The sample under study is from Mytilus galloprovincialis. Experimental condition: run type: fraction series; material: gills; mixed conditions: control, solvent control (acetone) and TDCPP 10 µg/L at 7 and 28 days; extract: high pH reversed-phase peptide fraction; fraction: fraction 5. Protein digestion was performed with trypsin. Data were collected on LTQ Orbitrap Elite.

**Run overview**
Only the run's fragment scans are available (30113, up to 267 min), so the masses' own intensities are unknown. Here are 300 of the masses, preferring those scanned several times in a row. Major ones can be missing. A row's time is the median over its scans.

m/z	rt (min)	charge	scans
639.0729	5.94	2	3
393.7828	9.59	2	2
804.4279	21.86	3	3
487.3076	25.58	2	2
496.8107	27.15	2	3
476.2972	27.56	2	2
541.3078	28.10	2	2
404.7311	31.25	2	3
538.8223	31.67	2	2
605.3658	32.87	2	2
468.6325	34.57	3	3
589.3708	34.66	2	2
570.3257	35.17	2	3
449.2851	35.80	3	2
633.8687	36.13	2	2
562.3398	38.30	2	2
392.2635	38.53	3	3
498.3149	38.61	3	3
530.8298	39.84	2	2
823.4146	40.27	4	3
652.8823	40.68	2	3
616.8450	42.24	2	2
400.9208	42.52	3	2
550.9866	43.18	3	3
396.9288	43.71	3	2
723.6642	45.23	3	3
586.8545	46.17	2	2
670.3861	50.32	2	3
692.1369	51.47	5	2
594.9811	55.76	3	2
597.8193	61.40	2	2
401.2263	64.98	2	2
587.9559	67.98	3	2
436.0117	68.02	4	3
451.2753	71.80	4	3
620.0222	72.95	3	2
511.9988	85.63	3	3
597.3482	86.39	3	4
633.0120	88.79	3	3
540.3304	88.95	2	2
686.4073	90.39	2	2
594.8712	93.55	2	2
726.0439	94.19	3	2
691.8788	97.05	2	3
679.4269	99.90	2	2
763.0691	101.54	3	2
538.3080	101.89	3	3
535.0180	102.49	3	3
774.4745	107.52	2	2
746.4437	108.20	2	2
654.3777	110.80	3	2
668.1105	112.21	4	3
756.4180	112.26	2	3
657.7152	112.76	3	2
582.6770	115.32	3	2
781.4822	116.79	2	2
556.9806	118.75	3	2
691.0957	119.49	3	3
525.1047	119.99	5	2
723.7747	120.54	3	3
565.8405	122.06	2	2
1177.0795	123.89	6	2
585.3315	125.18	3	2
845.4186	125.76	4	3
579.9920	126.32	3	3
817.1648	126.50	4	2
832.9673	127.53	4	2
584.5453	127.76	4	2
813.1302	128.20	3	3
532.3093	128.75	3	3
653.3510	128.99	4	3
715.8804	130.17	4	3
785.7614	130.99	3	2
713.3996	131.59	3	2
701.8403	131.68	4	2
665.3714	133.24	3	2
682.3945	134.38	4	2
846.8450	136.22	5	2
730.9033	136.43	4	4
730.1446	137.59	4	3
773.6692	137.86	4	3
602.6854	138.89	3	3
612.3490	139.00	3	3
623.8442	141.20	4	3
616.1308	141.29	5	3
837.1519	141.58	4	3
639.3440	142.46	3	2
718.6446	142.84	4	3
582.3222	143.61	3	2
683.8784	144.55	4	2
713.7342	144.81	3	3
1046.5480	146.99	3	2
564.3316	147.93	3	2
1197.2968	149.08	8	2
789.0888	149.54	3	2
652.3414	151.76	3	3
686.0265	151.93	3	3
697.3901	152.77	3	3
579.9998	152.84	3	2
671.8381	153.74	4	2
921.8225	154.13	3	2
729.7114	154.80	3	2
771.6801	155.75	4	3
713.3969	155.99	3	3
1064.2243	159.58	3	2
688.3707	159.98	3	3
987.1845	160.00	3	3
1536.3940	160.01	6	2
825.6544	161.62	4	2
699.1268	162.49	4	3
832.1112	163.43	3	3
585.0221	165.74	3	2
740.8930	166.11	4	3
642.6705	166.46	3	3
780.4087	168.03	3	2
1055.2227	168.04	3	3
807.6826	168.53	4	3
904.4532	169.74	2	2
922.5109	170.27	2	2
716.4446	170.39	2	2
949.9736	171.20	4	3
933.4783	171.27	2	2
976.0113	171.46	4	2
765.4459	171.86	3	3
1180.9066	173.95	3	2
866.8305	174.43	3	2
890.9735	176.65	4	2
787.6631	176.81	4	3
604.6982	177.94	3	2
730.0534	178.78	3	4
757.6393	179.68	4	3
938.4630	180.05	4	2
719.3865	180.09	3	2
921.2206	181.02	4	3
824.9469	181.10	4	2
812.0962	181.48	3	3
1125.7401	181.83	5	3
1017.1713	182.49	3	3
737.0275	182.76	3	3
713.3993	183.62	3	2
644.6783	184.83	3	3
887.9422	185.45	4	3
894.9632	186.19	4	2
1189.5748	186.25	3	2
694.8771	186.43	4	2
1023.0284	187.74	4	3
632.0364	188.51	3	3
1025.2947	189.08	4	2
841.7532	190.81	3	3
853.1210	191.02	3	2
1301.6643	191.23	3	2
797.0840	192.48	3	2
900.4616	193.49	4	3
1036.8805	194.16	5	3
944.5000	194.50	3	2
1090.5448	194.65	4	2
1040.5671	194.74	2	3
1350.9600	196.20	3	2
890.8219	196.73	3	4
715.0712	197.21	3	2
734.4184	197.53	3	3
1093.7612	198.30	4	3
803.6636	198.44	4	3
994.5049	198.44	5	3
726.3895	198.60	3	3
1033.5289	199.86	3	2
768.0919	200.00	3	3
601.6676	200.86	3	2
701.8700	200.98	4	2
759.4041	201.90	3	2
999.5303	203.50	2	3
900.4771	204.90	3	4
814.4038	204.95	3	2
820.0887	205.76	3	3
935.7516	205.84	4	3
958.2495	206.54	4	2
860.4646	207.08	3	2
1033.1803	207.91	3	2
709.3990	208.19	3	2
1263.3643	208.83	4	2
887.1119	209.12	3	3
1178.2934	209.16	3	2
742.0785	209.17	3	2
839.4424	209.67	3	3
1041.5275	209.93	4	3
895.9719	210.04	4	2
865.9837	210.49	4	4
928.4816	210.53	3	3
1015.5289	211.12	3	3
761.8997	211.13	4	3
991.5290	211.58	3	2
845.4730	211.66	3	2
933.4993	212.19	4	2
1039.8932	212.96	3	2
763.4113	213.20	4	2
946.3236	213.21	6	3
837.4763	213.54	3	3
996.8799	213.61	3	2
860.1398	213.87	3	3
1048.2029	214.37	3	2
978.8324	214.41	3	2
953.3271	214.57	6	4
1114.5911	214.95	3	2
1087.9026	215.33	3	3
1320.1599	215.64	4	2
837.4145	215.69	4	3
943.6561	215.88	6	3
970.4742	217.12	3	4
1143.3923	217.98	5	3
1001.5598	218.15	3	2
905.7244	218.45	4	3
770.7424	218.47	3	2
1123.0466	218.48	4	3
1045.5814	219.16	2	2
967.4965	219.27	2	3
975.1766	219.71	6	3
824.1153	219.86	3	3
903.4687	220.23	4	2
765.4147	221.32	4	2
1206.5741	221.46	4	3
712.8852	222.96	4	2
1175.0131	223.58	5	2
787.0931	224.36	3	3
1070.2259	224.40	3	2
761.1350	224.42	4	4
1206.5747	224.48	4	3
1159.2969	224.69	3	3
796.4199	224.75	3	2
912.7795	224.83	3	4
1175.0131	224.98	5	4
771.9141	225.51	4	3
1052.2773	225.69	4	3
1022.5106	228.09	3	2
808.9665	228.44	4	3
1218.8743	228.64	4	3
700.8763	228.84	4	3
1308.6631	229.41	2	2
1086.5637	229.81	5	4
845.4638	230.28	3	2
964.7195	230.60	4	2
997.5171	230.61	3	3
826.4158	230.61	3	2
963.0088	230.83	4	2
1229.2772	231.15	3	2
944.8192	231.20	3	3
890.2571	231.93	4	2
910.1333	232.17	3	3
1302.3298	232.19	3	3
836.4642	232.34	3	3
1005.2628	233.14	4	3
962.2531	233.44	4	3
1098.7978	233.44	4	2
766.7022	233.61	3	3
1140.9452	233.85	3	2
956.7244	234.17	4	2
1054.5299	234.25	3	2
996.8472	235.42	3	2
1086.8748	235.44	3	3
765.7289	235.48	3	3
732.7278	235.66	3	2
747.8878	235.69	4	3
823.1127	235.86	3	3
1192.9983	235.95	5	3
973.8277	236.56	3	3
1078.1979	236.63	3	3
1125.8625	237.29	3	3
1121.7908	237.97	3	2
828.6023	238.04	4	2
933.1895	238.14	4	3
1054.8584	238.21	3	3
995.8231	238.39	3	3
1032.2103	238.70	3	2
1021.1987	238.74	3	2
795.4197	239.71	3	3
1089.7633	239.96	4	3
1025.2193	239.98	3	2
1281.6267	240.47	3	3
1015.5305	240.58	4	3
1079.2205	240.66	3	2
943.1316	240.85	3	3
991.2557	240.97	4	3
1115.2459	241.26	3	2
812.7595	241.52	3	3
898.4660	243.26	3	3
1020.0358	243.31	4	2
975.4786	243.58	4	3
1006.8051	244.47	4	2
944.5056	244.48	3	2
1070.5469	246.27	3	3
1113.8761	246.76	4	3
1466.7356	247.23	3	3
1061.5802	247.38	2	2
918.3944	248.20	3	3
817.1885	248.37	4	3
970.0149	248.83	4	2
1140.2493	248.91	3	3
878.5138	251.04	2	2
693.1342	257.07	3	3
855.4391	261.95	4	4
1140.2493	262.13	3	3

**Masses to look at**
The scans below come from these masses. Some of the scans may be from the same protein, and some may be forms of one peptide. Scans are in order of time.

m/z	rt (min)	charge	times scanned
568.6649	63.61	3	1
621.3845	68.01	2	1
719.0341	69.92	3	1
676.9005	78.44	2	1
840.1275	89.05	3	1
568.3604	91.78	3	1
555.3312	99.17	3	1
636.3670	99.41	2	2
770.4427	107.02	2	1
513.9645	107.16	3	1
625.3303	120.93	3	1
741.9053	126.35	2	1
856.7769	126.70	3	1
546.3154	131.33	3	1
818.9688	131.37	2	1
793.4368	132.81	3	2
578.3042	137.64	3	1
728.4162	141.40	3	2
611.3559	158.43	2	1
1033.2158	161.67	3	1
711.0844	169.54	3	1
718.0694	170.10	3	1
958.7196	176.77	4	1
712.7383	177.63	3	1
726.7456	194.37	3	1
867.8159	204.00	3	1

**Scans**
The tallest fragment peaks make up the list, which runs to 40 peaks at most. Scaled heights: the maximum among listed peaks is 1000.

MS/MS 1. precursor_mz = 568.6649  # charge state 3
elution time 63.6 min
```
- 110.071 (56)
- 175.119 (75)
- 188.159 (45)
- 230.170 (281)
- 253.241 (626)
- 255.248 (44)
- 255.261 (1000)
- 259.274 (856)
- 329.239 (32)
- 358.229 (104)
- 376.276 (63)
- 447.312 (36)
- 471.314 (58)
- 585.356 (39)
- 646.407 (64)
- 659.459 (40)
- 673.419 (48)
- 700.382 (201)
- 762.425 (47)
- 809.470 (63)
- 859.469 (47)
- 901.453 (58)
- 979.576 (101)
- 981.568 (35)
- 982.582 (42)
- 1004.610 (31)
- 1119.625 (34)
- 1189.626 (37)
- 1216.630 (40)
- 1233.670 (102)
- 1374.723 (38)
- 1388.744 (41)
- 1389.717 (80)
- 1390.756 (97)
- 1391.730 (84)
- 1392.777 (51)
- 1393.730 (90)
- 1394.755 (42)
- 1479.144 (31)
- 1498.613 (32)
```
Peptide call: [+229.1629]-QLNDSNLSK[+229.1629]AR, almost certain
From: Paramyosin (O96064)
Peaks accounted for: y1+ at 175.12 | y7+ at 1004.61 | y8+ at 1119.63 | y9+ at 1233.67 | b1+ at 358.23 | b2+ at 471.31 | b3+ at 585.36 | b4+ at 700.38 | b6+ at 901.45 | y4-NH3+ at 673.42 | y9-NH3+ at 1216.63 | tag ion at 230.17

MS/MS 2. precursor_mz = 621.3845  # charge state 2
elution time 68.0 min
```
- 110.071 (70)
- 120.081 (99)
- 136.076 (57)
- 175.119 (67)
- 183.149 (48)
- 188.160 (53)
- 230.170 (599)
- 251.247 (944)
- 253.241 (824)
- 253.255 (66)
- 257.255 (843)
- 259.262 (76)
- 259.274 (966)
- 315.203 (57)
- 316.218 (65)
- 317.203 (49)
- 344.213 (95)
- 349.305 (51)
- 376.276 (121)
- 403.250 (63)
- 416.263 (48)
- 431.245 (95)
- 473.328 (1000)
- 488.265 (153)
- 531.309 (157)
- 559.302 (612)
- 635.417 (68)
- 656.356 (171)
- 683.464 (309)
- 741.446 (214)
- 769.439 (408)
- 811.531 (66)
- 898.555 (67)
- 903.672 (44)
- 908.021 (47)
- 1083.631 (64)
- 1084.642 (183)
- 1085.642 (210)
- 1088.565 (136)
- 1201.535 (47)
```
Peptide call: [+229.1629]-NSGAPIPK[+229.1629], almost certain
From: Calponin-homology (CH) domain-containing protein (MGAL_10B092334A, A0A8B6CFZ5)
Peaks accounted for: y1+ at 376.28 | y2+ at 473.33 | y4+ at 683.46 | y7+ at 898.56 | b1+ at 344.21 | b2+ at 431.25 | b3+ at 488.27 | b4+ at 559.30 | b5+ at 656.36 | b6+ at 769.44 | a1+ at 316.22 | a2+ at 403.25 | a4+ at 531.31 | a6+ at 741.45 | tag ion at 230.17

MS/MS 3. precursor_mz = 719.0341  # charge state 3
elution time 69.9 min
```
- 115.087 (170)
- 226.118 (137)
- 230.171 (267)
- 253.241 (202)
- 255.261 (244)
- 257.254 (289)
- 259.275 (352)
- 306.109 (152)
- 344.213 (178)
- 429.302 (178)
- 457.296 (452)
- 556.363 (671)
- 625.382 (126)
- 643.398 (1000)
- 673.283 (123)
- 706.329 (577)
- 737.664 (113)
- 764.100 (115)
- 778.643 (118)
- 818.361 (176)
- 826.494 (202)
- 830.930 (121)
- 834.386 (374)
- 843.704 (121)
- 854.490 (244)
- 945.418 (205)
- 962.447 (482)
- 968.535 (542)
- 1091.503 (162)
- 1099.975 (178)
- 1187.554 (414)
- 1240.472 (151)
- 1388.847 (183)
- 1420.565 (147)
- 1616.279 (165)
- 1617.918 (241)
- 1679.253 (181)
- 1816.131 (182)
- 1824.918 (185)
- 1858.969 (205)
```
Peptide call: [+229.1629]-NLVSPNNPQQQTAAC[+57.0215]QR, almost certain
From: General vesicular transport factor p115 (MGAL_10B080518, A0A8B6BYG9)
Peaks accounted for: y6+ at 706.33 | y7+ at 834.39 | y8+ at 962.45 | y10+ at 1187.55 | b1+ at 344.21 | b2+ at 457.30 | b3+ at 556.36 | b4+ at 643.40 | b6+ at 854.49 | b7+ at 968.54 | y8-NH3+ at 945.42 | b4-H2O+ at 625.38 | a2+ at 429.30 | a6+ at 826.49 | PQ internal at 226.12 | tag ion at 230.17

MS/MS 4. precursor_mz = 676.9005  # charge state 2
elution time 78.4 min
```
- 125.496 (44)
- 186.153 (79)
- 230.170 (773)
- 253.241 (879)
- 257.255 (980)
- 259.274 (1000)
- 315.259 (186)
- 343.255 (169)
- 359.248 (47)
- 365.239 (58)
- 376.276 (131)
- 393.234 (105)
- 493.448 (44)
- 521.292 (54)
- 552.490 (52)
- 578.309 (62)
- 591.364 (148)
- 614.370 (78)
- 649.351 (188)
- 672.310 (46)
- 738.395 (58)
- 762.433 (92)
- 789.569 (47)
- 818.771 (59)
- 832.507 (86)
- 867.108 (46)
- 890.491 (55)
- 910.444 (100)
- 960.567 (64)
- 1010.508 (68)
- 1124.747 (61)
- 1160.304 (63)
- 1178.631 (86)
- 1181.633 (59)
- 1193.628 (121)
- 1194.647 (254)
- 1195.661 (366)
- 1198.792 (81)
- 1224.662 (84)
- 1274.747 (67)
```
Peptide call: [+229.1629]-YQGAIGASK[+229.1629], almost certain
From: Calpain catalytic domain-containing protein (MGAL_10B081307, A0A8B6CDB4)
Peaks accounted for: y1+ at 376.28 | y4+ at 591.36 | y7+ at 832.51 | y8+ at 960.57 | b1+ at 393.23 | b2+ at 521.29 | b3+ at 578.31 | b4+ at 649.35 | b5+ at 762.43 | b7+ at 890.49 | y1-NH3+ at 359.25 | a1+ at 365.24 | tag ion at 230.17

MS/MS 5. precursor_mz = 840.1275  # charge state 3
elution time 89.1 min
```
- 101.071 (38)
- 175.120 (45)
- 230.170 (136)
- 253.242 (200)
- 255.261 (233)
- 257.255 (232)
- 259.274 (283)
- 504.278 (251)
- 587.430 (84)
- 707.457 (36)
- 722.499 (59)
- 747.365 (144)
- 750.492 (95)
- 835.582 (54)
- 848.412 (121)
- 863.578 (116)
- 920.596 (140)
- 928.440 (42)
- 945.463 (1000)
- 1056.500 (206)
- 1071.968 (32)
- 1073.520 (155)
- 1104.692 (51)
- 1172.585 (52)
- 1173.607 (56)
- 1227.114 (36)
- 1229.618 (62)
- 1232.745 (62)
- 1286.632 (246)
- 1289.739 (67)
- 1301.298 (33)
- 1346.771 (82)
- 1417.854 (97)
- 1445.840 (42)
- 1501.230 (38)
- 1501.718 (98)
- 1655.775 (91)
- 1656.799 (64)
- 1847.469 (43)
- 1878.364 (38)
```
Peptide call: [+229.1629]-K[+229.1629]YLGPSQGGVQPTGADTVER, almost certain
From: General vesicular transport factor p115 (MGAL_10B080518, A0A8B6BYG9)
Peaks accounted for: y1+ at 175.12 | y4+ at 504.28 | y7+ at 747.37 | y8+ at 848.41 | y9+ at 945.46 | y10+ at 1073.52 | y11+ at 1172.59 | y12+ at 1229.62 | y13+ at 1286.63 | y15+ at 1501.72 | y17+ at 1655.78 | b1+ at 587.43 | b2+ at 750.49 | b3+ at 863.58 | b4+ at 920.60 | b6+ at 1104.69 | b7+ at 1232.75 | b8+ at 1289.74 | b9+ at 1346.77 | b10+ at 1445.84 | y9-NH3+ at 928.44 | y10-NH3+ at 1056.50 | a2+ at 722.50 | a3+ at 835.58 | a10+ at 1417.85 | imm. Q at 101.07 | tag ion at 230.17

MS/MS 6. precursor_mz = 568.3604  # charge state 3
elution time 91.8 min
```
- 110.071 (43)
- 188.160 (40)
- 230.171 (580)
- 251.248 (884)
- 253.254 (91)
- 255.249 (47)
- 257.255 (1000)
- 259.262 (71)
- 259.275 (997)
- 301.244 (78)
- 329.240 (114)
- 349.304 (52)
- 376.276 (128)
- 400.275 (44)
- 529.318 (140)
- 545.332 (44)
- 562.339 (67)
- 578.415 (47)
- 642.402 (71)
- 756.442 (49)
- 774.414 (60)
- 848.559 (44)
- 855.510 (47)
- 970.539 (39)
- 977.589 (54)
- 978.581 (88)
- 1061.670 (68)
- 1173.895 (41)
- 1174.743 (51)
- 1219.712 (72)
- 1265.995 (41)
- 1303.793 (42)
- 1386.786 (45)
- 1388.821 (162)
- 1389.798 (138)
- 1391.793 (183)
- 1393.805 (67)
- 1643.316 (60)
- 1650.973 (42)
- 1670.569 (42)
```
Peptide call: [+229.1629]-VAEINVDK[+229.1629]K[+229.1629], almost certain
From: Calpain catalytic domain-containing protein (MGAL_10B081307, A0A8B6CDB4)
Peaks accounted for: y1+ at 376.28 | y3+ at 848.56 | y5+ at 1061.67 | y6+ at 1174.74 | y7+ at 1303.79 | b1+ at 329.24 | b2+ at 400.28 | b3+ at 529.32 | b4+ at 642.40 | b5+ at 756.44 | b6+ at 855.51 | b7+ at 970.54 | a1+ at 301.24 | tag ion at 230.17

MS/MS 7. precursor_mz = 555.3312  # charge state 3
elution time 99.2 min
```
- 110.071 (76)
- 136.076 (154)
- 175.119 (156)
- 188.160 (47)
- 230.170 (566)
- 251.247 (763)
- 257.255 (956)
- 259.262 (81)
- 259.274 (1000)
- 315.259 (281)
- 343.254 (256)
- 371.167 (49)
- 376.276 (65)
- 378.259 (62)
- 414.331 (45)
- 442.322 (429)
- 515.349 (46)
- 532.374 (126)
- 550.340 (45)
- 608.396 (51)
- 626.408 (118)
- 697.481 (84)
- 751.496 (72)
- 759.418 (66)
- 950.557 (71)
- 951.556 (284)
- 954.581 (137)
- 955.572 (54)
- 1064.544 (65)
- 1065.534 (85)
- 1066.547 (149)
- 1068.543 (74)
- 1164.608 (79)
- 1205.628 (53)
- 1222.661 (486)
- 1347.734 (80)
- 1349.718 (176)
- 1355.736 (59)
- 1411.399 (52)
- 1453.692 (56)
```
Peptide call: [+229.1629]-IVPSVYEDK[+229.1629]R, almost certain
From: Endoplasmic reticulum-Golgi intermediate compartment protein 1 (MGAL_10B013827, A0A8B6EDP9)
Peaks accounted for: y1+ at 175.12 | y2+ at 532.37 | y8+ at 1222.66 | b1+ at 343.25 | b2+ at 442.32 | b4+ at 626.41 | y2-NH3+ at 515.35 | y4-NH3+ at 759.42 | y8-NH3+ at 1205.63 | b4-H2O+ at 608.40 | a1+ at 315.26 | a2+ at 414.33 | imm. Y at 136.08 | tag ion at 230.17

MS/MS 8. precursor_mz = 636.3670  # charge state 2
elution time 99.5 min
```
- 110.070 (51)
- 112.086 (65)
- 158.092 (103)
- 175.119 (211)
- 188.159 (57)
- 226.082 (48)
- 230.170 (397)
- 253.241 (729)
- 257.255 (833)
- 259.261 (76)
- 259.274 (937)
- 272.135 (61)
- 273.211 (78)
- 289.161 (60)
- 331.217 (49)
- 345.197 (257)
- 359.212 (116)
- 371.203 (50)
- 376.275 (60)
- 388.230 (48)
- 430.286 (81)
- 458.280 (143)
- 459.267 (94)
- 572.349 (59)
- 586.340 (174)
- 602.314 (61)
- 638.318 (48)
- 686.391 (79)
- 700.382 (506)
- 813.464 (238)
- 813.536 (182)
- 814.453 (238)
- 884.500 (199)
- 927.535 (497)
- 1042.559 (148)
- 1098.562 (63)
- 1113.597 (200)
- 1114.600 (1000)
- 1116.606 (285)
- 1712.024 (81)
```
Peptide call: [+229.1629]-DLQNLAVGGR, almost certain
From: Uncharacterized protein (MGAL_10B052987, A0A8B6D0G2)
Peaks accounted for: y1+ at 175.12 | y3+ at 289.16 | y4+ at 388.23 | y5+ at 459.27 | y6+ at 572.35 | y7+ at 686.39 | y8+ at 814.45 | y9+ at 927.54 | b1+ at 345.20 | b2+ at 458.28 | b3+ at 586.34 | b4+ at 700.38 | b5+ at 813.46 | b6+ at 884.50 | y1-NH3+ at 158.09 | y3-NH3+ at 272.14 | y4-NH3+ at 371.20 | a2+ at 430.29 | imm. R-NH3 at 112.09 | tag ion at 230.17

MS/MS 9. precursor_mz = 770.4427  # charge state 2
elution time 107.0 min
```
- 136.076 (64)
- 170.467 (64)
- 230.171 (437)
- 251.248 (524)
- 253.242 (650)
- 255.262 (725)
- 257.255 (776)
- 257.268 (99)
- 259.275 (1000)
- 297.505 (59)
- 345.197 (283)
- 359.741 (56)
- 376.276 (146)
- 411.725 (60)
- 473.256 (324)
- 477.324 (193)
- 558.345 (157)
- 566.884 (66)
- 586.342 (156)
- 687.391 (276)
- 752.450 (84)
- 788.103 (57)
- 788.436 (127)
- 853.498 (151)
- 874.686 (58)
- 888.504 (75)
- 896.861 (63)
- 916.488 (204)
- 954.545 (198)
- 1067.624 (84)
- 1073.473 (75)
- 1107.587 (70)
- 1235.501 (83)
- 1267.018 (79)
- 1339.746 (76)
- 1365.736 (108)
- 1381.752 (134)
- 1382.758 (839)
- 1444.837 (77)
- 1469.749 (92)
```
Peptide call: [+229.1629]-DQITTQFTK[+229.1629], almost certain
From: Calcyclin-binding protein (MGAL_10B089095, A0A8B6CEY4)
Peaks accounted for: y1+ at 376.28 | y2+ at 477.32 | y4+ at 752.45 | y5+ at 853.50 | y6+ at 954.55 | y7+ at 1067.62 | b1+ at 345.20 | b2+ at 473.26 | b3+ at 586.34 | b4+ at 687.39 | b5+ at 788.44 | b6+ at 916.49 | a3+ at 558.35 | a6+ at 888.50 | tag ion at 230.17

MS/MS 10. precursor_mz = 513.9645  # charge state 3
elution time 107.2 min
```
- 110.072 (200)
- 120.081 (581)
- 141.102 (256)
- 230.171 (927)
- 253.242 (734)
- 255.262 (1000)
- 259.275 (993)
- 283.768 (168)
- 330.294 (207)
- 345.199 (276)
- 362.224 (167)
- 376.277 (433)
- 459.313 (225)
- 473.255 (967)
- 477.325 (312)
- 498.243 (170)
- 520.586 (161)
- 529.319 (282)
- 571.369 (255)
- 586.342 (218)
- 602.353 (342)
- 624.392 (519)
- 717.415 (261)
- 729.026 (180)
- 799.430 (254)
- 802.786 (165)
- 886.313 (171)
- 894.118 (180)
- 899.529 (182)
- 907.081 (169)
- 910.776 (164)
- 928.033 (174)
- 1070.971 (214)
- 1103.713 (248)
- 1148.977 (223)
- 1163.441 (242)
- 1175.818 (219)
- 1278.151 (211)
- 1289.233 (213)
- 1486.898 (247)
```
Same neutral mass as scan 9, in a different charge state and at about the same time. The peaks in common include scan 9's b1+, b2+, b3+, y1+ and y2+.
Peptide call: [+229.1629]-DQITTQFTK[+229.1629], almost certain
From: Calcyclin-binding protein (MGAL_10B089095, A0A8B6CEY4)
Peaks accounted for: y1+ at 376.28 | y2+ at 477.33 | y3+ at 624.39 | b1+ at 345.20 | b2+ at 473.26 | b3+ at 586.34 | y2-H2O+ at 459.31 | imm. F at 120.08 | tag ion at 230.17

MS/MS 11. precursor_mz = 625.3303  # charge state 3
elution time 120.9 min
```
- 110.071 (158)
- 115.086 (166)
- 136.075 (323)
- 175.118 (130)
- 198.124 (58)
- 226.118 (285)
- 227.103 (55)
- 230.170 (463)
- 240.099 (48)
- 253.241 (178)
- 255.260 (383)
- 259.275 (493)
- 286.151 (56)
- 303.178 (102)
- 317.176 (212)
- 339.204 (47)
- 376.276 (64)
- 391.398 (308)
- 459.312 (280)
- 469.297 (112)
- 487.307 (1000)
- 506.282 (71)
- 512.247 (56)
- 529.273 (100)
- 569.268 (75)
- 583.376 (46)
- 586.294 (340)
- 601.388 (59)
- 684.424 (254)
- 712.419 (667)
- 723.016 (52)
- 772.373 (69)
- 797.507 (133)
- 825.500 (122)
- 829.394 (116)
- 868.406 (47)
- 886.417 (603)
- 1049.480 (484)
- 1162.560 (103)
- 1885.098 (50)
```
Peptide call: [+42.0106]-SK[+229.1629]PQIYGGWGPEQR, almost certain
From: Cystatin domain-containing protein (MGAL_10B032146, A0A8B6CUI6)
Peaks accounted for: y1+ at 175.12 | y2+ at 303.18 | y4+ at 529.27 | y5+ at 586.29 | y6+ at 772.37 | y7+ at 829.39 | y8+ at 886.42 | y9+ at 1049.48 | y10+ at 1162.56 | b2+ at 487.31 | b4+ at 712.42 | b5+ at 825.50 | y2-NH3+ at 286.15 | y4-NH3+ at 512.25 | y5-NH3+ at 569.27 | y8-H2O+ at 868.41 | b2-H2O+ at 469.30 | a2+ at 459.31 | a4+ at 684.42 | a5+ at 797.51 | PQ-CO internal at 198.12 | PQ internal at 226.12 | PE internal at 227.10 | PQI internal at 339.20 | K[+229.1629]PQ internal at 583.38 | imm. Y at 136.08 | tag ion at 230.17

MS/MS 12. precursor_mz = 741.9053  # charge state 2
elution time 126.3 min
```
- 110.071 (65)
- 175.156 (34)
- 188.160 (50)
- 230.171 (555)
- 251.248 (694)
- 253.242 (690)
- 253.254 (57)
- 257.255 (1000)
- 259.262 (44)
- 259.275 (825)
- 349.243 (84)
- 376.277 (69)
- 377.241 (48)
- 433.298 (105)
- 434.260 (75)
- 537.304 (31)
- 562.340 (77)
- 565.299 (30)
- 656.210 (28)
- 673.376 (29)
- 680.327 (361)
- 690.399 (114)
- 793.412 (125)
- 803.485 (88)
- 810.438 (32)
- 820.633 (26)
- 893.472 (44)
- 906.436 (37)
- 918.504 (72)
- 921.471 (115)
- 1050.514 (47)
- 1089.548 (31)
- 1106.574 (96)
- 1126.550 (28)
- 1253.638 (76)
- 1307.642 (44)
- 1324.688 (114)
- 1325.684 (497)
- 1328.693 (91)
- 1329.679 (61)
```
Peptide call: [+229.1629]-FGMDLQEGK[+229.1629], almost certain
From: Endoplasmic reticulum-Golgi intermediate compartment protein 1 (MGAL_10B013827, A0A8B6EDP9)
Peaks accounted for: y1+ at 376.28 | y2+ at 433.30 | y3+ at 562.34 | y4+ at 690.40 | y5+ at 803.49 | y6+ at 918.50 | y8+ at 1106.57 | b1+ at 377.24 | b2+ at 434.26 | b3+ at 565.30 | b4+ at 680.33 | b5+ at 793.41 | b6+ at 921.47 | b7+ at 1050.51 | y4-NH3+ at 673.38 | y8-NH3+ at 1089.55 | a1+ at 349.24 | a3+ at 537.30 | a6+ at 893.47 | tag ion at 230.17

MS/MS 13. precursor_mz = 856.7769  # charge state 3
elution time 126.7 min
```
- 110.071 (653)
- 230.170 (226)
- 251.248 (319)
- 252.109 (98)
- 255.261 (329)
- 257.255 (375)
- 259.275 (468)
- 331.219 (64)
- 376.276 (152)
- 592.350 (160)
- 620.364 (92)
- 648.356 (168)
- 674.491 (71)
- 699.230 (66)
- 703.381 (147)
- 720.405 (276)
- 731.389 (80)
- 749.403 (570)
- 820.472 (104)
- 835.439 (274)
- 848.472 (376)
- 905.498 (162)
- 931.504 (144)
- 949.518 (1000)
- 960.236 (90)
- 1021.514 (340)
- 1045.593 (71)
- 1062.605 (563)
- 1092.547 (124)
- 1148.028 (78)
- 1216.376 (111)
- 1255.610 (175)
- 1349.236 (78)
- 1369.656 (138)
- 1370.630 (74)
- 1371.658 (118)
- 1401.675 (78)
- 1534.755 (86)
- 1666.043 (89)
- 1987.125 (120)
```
Peptide call: [+229.1629]-TGPYTVTIHNYAWDQSEK[+229.1629], almost certain
From: Calcyclin-binding protein (MGAL_10B089095, A0A8B6CEY4)
Peaks accounted for: y1+ at 376.28 | y3+ at 592.35 | y4+ at 720.41 | y5+ at 835.44 | y6+ at 1021.51 | y7+ at 1092.55 | y8+ at 1255.61 | y9+ at 1369.66 | b1+ at 331.22 | b4+ at 648.36 | b5+ at 749.40 | b6+ at 848.47 | b7+ at 949.52 | b8+ at 1062.61 | y4-NH3+ at 703.38 | b5-H2O+ at 731.39 | b7-H2O+ at 931.50 | a4+ at 620.36 | a6+ at 820.47 | HN internal at 252.11 | imm. H at 110.07 | tag ion at 230.17

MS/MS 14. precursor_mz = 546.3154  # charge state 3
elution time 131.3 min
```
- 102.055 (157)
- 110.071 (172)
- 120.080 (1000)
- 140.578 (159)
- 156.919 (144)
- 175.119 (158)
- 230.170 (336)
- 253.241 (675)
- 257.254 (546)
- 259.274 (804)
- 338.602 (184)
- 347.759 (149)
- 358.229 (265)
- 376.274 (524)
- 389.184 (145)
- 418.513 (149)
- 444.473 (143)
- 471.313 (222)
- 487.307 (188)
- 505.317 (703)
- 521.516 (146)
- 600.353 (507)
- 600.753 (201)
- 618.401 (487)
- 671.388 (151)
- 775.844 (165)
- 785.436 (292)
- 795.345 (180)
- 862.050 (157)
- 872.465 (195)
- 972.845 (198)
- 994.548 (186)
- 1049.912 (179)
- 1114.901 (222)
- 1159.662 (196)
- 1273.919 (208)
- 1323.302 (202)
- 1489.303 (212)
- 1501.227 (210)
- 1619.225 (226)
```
Peptide call: [+229.1629]-QLEANSFLEK[+229.1629], almost certain
From: 20S proteasome subunit alpha 1 (MGAL_10B071833, A0A8B6F3A2)
Peaks accounted for: y1+ at 376.27 | y2+ at 505.32 | y3+ at 618.40 | b1+ at 358.23 | b2+ at 471.31 | b3+ at 600.35 | b4+ at 671.39 | b5+ at 785.44 | b6+ at 872.47 | y2-H2O+ at 487.31 | imm. E at 102.06 | imm. F at 120.08 | tag ion at 230.17

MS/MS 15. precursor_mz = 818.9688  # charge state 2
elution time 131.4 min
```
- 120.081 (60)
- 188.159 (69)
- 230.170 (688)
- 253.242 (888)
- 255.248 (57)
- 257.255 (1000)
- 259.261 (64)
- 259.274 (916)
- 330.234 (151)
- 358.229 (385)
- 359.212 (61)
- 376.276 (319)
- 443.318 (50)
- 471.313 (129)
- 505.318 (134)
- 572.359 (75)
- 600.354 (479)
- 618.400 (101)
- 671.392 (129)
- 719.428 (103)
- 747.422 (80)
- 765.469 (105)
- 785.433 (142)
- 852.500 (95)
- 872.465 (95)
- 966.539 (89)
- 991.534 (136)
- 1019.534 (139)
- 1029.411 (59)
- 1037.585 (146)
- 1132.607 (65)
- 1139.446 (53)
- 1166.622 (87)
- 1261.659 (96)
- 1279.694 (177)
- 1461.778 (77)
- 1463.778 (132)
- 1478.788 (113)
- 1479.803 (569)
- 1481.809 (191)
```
The same neutral mass as scan 14, at another charge and at about the same time. Recurring here: that scan's b2+, b3+, b4+, b5+, b6+, y1+, y2+ and y3+.
Peptide call: [+229.1629]-QLEANSFLEK[+229.1629], almost certain
From: 20S proteasome subunit alpha 1 (MGAL_10B071833, A0A8B6F3A2)
Peaks accounted for: y1+ at 376.28 | y2+ at 505.32 | y3+ at 618.40 | y4+ at 765.47 | y5+ at 852.50 | y6+ at 966.54 | y7+ at 1037.59 | y8+ at 1166.62 | b1+ at 358.23 | b2+ at 471.31 | b3+ at 600.35 | b4+ at 671.39 | b5+ at 785.43 | b6+ at 872.47 | b7+ at 1019.53 | b8+ at 1132.61 | b9+ at 1261.66 | a1+ at 330.23 | a2+ at 443.32 | a3+ at 572.36 | a7+ at 991.53 | imm. F at 120.08 | tag ion at 230.17

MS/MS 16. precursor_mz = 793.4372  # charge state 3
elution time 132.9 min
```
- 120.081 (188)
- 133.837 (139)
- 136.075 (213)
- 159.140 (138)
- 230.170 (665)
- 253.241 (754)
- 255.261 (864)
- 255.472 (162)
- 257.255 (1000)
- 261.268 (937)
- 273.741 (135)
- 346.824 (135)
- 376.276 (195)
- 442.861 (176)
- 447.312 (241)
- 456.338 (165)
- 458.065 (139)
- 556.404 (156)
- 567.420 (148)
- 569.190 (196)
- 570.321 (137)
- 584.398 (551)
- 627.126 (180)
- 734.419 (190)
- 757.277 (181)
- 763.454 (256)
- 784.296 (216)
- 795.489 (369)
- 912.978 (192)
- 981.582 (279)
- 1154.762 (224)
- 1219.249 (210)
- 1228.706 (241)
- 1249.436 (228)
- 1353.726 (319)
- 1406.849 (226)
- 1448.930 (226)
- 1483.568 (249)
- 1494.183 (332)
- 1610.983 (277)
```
Peptide call: [+229.1629]-ILQPNVSQEDVYNTTAK[+229.1629], almost certain
From: Kinesin-like protein (MGAL_10B045046, A0A8B6GL53)
Peaks accounted for: y1+ at 376.28 | y2+ at 447.31 | y5+ at 763.45 | b2+ at 456.34 | b3+ at 584.40 | b5+ at 795.49 | b7+ at 981.58 | b10+ at 1353.73 | a3+ at 556.40 | imm. Y at 136.08 | tag ion at 230.17

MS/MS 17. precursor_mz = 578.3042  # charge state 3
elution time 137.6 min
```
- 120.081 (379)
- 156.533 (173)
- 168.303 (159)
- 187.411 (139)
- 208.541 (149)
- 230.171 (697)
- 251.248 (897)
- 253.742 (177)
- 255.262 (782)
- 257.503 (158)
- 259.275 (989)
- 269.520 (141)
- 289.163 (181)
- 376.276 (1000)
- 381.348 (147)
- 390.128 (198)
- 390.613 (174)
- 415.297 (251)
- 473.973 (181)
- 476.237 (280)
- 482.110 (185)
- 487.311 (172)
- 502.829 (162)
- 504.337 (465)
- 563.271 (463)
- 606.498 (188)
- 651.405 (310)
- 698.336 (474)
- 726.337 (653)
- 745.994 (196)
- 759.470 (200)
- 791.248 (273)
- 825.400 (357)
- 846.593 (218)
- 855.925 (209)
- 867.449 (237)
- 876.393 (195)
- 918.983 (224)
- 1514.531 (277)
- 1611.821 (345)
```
Peptide call: [+229.1629]-MDSYVEQFQK[+229.1629], almost certain
From: fumarate hydratase (MGAL_10B058932, A0A8B6CSE8)
Peaks accounted for: y1+ at 376.28 | y2+ at 504.34 | y3+ at 651.41 | b2+ at 476.24 | b3+ at 563.27 | b4+ at 726.34 | b5+ at 825.40 | y2-NH3+ at 487.31 | a4+ at 698.34 | imm. F at 120.08 | tag ion at 230.17

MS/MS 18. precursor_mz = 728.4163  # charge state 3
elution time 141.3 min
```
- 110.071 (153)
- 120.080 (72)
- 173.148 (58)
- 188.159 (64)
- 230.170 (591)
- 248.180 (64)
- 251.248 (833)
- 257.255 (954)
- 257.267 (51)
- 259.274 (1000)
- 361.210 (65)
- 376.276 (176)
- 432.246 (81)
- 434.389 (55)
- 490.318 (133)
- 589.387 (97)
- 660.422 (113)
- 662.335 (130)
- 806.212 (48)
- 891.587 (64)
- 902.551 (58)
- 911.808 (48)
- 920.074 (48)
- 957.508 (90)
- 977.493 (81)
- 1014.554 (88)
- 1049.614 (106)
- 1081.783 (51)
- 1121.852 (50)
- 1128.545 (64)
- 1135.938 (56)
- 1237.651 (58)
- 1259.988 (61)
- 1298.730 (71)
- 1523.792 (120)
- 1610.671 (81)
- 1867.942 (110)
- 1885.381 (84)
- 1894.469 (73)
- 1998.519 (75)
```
Peptide call: [+229.1629]-MATEK[+229.1629]DFLEAVNK[+229.1629], almost certain
From: 26S proteasome regulatory subunit 7 (MGAL_10B022921, A0A8B6D816)
Peaks accounted for: y1+ at 376.28 | y2+ at 490.32 | y3+ at 589.39 | y4+ at 660.42 | y6+ at 902.55 | y7+ at 1049.61 | b1+ at 361.21 | b2+ at 432.25 | b4+ at 662.34 | imm. F at 120.08 | tag ion at 230.17

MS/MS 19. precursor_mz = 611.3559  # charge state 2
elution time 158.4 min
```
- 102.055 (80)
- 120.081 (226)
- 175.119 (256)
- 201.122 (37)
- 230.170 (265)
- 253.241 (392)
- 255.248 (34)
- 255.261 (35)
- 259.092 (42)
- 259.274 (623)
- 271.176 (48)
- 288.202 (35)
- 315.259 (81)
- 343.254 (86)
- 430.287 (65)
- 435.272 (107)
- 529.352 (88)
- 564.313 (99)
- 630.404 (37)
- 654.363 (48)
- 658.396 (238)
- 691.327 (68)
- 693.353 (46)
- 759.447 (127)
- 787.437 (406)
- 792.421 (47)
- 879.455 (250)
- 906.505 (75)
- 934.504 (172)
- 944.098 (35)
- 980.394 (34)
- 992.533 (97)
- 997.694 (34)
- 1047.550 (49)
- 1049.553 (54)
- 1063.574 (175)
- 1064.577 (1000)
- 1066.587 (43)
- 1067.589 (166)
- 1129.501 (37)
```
Peptide call: [+229.1629]-LSVEEFLR, almost certain
From: Amine oxidase domain-containing protein (MGAL_10B039678, A0A8B6D2U0)
Peaks accounted for: y1+ at 175.12 | y2+ at 288.20 | y3+ at 435.27 | y4+ at 564.31 | y5+ at 693.35 | y6+ at 792.42 | y7+ at 879.46 | b1+ at 343.25 | b2+ at 430.29 | b3+ at 529.35 | b4+ at 658.40 | b5+ at 787.44 | b6+ at 934.50 | y2-NH3+ at 271.18 | a1+ at 315.26 | a4+ at 630.40 | a5+ at 759.45 | a6+ at 906.51 | imm. E at 102.06 | imm. F at 120.08 | tag ion at 230.17

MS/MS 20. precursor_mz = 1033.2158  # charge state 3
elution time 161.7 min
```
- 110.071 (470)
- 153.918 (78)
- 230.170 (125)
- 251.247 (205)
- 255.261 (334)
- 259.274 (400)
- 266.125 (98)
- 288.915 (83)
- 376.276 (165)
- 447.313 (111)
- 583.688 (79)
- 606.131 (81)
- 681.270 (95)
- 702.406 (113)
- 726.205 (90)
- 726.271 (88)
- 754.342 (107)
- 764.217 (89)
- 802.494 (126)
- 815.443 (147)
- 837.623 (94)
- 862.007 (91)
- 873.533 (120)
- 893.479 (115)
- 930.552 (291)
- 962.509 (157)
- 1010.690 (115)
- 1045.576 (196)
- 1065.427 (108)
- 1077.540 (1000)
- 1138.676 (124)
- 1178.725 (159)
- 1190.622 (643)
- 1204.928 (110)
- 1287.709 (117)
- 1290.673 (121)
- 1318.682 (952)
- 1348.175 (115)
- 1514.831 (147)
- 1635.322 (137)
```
Peptide call: [+229.1629]-LTQENFDLQHQVQELDGANAGLAK[+229.1629], almost certain
From: Paramyosin (O96064)
Peaks accounted for: y1+ at 376.28 | y2+ at 447.31 | y6+ at 802.49 | y7+ at 873.53 | y8+ at 930.55 | y9+ at 1045.58 | y11+ at 1287.71 | y13+ at 1514.83 | b5+ at 815.44 | b6+ at 962.51 | b7+ at 1077.54 | b8+ at 1190.62 | b9+ at 1318.68 | QH internal at 266.13 | imm. H at 110.07 | tag ion at 230.17

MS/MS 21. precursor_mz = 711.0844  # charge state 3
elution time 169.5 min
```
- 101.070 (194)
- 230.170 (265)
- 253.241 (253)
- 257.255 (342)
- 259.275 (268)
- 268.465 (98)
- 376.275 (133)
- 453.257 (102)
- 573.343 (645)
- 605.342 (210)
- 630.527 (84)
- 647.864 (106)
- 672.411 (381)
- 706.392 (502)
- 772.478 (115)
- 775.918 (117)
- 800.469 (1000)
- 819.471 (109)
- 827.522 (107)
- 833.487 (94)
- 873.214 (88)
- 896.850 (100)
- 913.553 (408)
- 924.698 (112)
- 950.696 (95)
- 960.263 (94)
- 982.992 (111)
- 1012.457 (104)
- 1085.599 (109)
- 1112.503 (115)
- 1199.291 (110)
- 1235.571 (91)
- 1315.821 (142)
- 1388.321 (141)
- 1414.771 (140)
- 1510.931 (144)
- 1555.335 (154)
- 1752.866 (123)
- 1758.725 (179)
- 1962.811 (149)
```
Peptide call: [+229.1629]-LTEVQLQVTALTNDK[+229.1629], almost certain
From: Paramyosin (O96064)
Peaks accounted for: y1+ at 376.28 | y3+ at 605.34 | y4+ at 706.39 | y5+ at 819.47 | b3+ at 573.34 | b4+ at 672.41 | b5+ at 800.47 | b6+ at 913.55 | a5+ at 772.48 | imm. Q at 101.07 | tag ion at 230.17

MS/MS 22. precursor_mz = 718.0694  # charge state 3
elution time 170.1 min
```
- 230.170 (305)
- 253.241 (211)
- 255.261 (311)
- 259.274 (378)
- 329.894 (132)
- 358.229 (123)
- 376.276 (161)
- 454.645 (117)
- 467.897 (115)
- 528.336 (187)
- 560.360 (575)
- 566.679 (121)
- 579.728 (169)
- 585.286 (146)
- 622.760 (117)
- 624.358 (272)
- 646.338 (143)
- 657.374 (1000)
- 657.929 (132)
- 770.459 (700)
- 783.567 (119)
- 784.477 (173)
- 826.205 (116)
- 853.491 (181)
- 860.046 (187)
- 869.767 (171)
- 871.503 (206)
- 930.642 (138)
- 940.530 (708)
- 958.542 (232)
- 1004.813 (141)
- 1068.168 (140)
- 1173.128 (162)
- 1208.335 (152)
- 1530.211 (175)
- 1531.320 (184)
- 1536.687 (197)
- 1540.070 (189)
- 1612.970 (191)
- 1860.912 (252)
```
Peptide call: [+229.1629]-QVAELTSITDQLTM[+15.9949]K[+229.1629], almost certain
From: Paramyosin (O96064)
Peaks accounted for: y1+ at 376.28 | y3+ at 624.36 | b1+ at 358.23 | b3+ at 528.34 | b4+ at 657.37 | b5+ at 770.46 | b6+ at 871.50 | b7+ at 958.54 | y3-CH4SO+ at 560.36 | b6-H2O+ at 853.49 | b7-H2O+ at 940.53 | tag ion at 230.17

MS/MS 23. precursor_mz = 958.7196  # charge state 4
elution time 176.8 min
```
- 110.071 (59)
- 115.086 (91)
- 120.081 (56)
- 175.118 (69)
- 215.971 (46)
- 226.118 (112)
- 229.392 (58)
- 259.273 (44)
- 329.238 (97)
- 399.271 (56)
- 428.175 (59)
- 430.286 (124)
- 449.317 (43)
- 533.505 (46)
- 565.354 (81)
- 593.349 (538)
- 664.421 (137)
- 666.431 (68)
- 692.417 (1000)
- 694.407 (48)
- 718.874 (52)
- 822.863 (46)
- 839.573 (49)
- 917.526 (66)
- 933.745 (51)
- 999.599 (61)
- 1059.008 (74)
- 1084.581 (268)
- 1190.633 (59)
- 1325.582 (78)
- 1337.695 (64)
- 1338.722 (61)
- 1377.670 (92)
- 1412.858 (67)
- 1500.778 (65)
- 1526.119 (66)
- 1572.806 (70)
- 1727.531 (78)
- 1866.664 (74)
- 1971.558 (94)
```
Peptide call: [+229.1629]-VTYVPQSDEEFDDSC[+57.0215]VTYLNRPNITGWQIR, highly likely
From: Cytochrome c oxidase subunit 5A, mitochondrial (MGAL_10B070597, A0A8B6C1B9)
Peaks accounted for: y1+ at 175.12 | y9+ at 1084.58 | b1+ at 329.24 | b2+ at 430.29 | b3+ at 593.35 | b4+ at 692.42 | b6+ at 917.53 | b10+ at 1377.67 | y11-NH3+ at 1337.70 | a3+ at 565.35 | a4+ at 664.42 | PQ internal at 226.12 | PQSD internal at 428.18 | imm. F at 120.08

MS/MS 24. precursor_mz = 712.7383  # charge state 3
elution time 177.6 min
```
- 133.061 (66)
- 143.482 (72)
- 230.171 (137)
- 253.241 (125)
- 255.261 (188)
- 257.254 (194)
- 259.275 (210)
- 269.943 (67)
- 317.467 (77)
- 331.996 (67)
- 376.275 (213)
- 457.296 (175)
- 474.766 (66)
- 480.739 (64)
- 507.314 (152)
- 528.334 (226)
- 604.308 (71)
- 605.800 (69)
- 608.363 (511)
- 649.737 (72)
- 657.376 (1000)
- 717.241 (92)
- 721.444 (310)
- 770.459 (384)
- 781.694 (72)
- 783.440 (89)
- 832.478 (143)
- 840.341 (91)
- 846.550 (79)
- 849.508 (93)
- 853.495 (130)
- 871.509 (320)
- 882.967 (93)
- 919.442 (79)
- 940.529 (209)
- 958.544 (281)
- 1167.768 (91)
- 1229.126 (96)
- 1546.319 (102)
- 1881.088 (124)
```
Compared with scan 22, this peptide measures about 15.99 Da lighter. The peaks in common include that scan's b3+, b4+, b5+, b6+, b7+ and y1+. Moved by the same mass: that scan's y3+ to 608.36.
Peptide call: [+229.1629]-QVAELTSITDQLTMK[+229.1629], almost certain
From: Paramyosin (O96064)
Peaks accounted for: y1+ at 376.28 | y2+ at 507.31 | y3+ at 608.36 | y4+ at 721.44 | y5+ at 849.51 | b2+ at 457.30 | b3+ at 528.33 | b4+ at 657.38 | b5+ at 770.46 | b6+ at 871.51 | b7+ at 958.54 | y5-NH3+ at 832.48 | b6-H2O+ at 853.50 | b7-H2O+ at 940.53 | tag ion at 230.17

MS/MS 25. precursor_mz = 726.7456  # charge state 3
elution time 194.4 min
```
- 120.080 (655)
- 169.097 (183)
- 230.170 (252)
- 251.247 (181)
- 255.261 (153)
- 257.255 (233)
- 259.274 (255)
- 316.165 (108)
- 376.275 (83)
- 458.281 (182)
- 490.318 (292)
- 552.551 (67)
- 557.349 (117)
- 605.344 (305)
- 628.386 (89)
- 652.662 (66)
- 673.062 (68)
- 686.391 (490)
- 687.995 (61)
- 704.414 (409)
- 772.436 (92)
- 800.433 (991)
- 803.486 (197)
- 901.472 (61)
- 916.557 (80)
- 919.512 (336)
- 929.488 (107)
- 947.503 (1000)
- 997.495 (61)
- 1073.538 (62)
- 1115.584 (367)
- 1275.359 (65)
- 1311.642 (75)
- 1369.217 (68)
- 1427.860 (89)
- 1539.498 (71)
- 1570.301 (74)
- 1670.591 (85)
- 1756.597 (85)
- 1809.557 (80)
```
Peptide call: [+229.1629]-VEVENFPAFIVVDNK[+229.1629], almost certain
From: fumarate hydratase (MGAL_10B058932, A0A8B6CSE8)
Peaks accounted for: y1+ at 376.28 | y2+ at 490.32 | y3+ at 605.34 | y4+ at 704.41 | y5+ at 803.49 | y6+ at 916.56 | b2+ at 458.28 | b3+ at 557.35 | b4+ at 686.39 | b5+ at 800.43 | b6+ at 947.50 | b8+ at 1115.58 | b6-H2O+ at 929.49 | a5+ at 772.44 | a6+ at 919.51 | PA internal at 169.10 | FPA internal at 316.17 | imm. F at 120.08 | tag ion at 230.17

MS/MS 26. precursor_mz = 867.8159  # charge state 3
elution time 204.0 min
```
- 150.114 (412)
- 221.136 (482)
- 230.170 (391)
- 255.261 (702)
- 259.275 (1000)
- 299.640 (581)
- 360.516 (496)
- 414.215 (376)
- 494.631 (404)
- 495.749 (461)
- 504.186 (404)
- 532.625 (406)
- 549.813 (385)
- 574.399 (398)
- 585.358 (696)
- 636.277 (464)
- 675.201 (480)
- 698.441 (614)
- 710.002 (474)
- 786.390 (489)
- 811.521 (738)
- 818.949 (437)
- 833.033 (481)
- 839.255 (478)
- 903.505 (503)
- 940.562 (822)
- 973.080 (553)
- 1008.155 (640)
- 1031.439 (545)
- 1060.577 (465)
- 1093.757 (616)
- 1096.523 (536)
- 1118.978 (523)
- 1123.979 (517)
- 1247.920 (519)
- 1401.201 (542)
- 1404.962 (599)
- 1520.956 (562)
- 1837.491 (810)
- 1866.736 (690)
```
Peptide call: [+229.1629]-NQLIIEIDSLQAMNDGLQK[+229.1629], highly likely
From: Paramyosin (O96064)
Peaks accounted for: y6+ at 903.51 | b3+ at 585.36 | b4+ at 698.44 | b5+ at 811.52 | b6+ at 940.56 | tag ion at 230.17

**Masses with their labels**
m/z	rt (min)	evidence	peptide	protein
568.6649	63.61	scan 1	[+229.1629]-QLNDSNLSK[+229.1629]AR	Paramyosin (O96064)
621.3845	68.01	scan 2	[+229.1629]-NSGAPIPK[+229.1629]	Calponin-homology (CH) domain-containing protein (A0A8B6CFZ5)
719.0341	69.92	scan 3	[+229.1629]-NLVSPNNPQQQTAAC[+57.0215]QR	General vesicular transport factor p115 (A0A8B6BYG9)
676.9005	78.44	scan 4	[+229.1629]-YQGAIGASK[+229.1629]	Calpain catalytic domain-containing protein (A0A8B6CDB4)
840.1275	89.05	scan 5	[+229.1629]-K[+229.1629]YLGPSQGGVQPTGADTVER	General vesicular transport factor p115 (A0A8B6BYG9)
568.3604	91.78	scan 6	[+229.1629]-VAEINVDK[+229.1629]K[+229.1629]	Calpain catalytic domain-containing protein (A0A8B6CDB4)
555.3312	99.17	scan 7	[+229.1629]-IVPSVYEDK[+229.1629]R	Endoplasmic reticulum-Golgi intermediate compartment protein 1 (A0A8B6EDP9)
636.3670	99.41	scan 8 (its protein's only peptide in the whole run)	[+229.1629]-DLQNLAVGGR	Uncharacterized protein (A0A8B6D0G2) (rests on one peptide)
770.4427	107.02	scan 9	[+229.1629]-DQITTQFTK[+229.1629]	Calcyclin-binding protein (A0A8B6CEY4)
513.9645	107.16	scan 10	[+229.1629]-DQITTQFTK[+229.1629]	Calcyclin-binding protein (A0A8B6CEY4)
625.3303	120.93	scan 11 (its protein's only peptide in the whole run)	[+42.0106]-SK[+229.1629]PQIYGGWGPEQR	Cystatin domain-containing protein (A0A8B6CUI6) (rests on one peptide)
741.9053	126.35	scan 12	[+229.1629]-FGMDLQEGK[+229.1629]	Endoplasmic reticulum-Golgi intermediate compartment protein 1 (A0A8B6EDP9)
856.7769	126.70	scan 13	[+229.1629]-TGPYTVTIHNYAWDQSEK[+229.1629]	Calcyclin-binding protein (A0A8B6CEY4)
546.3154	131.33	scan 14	[+229.1629]-QLEANSFLEK[+229.1629]	20S proteasome subunit alpha 1 (A0A8B6F3A2)
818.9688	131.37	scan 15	[+229.1629]-QLEANSFLEK[+229.1629]	20S proteasome subunit alpha 1 (A0A8B6F3A2)
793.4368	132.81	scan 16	[+229.1629]-ILQPNVSQEDVYNTTAK[+229.1629]	Kinesin-like protein (A0A8B6GL53)
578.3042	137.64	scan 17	[+229.1629]-MDSYVEQFQK[+229.1629]	fumarate hydratase (A0A8B6CSE8)
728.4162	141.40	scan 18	[+229.1629]-MATEK[+229.1629]DFLEAVNK[+229.1629]	26S proteasome regulatory subunit 7 (A0A8B6D816)
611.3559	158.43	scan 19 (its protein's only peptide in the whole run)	[+229.1629]-LSVEEFLR	Amine oxidase domain-containing protein (A0A8B6D2U0) (rests on one peptide)
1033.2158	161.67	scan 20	[+229.1629]-LTQENFDLQHQVQELDGANAGLAK[+229.1629]	Paramyosin (O96064)
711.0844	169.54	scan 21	[+229.1629]-LTEVQLQVTALTNDK[+229.1629]	Paramyosin (O96064)
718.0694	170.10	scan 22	[+229.1629]-QVAELTSITDQLTM[+15.9949]K[+229.1629]	Paramyosin (O96064)
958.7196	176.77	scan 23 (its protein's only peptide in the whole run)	[+229.1629]-VTYVPQSDEEFDDSC[+57.0215]VTYLNRPNITGWQIR	Cytochrome c oxidase subunit 5A, mitochondrial (A0A8B6C1B9) (rests on one peptide)
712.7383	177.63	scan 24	[+229.1629]-QVAELTSITDQLTMK[+229.1629]	Paramyosin (O96064)
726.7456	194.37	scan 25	[+229.1629]-VEVENFPAFIVVDNK[+229.1629]	fumarate hydratase (A0A8B6CSE8)
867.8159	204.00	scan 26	[+229.1629]-NQLIIEIDSLQAMNDGLQK[+229.1629]	Paramyosin (O96064)

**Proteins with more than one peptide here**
- Scans 1, 20, 21, 22, 24 and 26: 5 peptides of Paramyosin (O96064). These scans cover residues 147-165, 194-228, 639-653 and 786-800 of its 864 residues.
- Scans 3 and 5: 2 peptides of General vesicular transport factor p115 (MGAL_10B080518, A0A8B6BYG9). These scans cover residues 6-25 and 293-309 of its 947 residues.
- Scans 4 and 6: 2 peptides of Calpain catalytic domain-containing protein (MGAL_10B081307, A0A8B6CDB4). These scans cover residues 88-105 of its 475 residues.
- Scans 7 and 12: 2 peptides of Endoplasmic reticulum-Golgi intermediate compartment protein 1 (MGAL_10B013827, A0A8B6EDP9). These scans cover residues 154-162 and 191-200 of its 290 residues.
- Scans 9, 10 and 13: 2 peptides of Calcyclin-binding protein (MGAL_10B089095, A0A8B6CEY4). These scans cover residues 67-84 and 101-109 of its 224 residues.
- Scans 17 and 25: 2 peptides of fumarate hydratase (MGAL_10B058932, A0A8B6CSE8). These scans cover residues 84-93 and 156-170 of its 181 residues.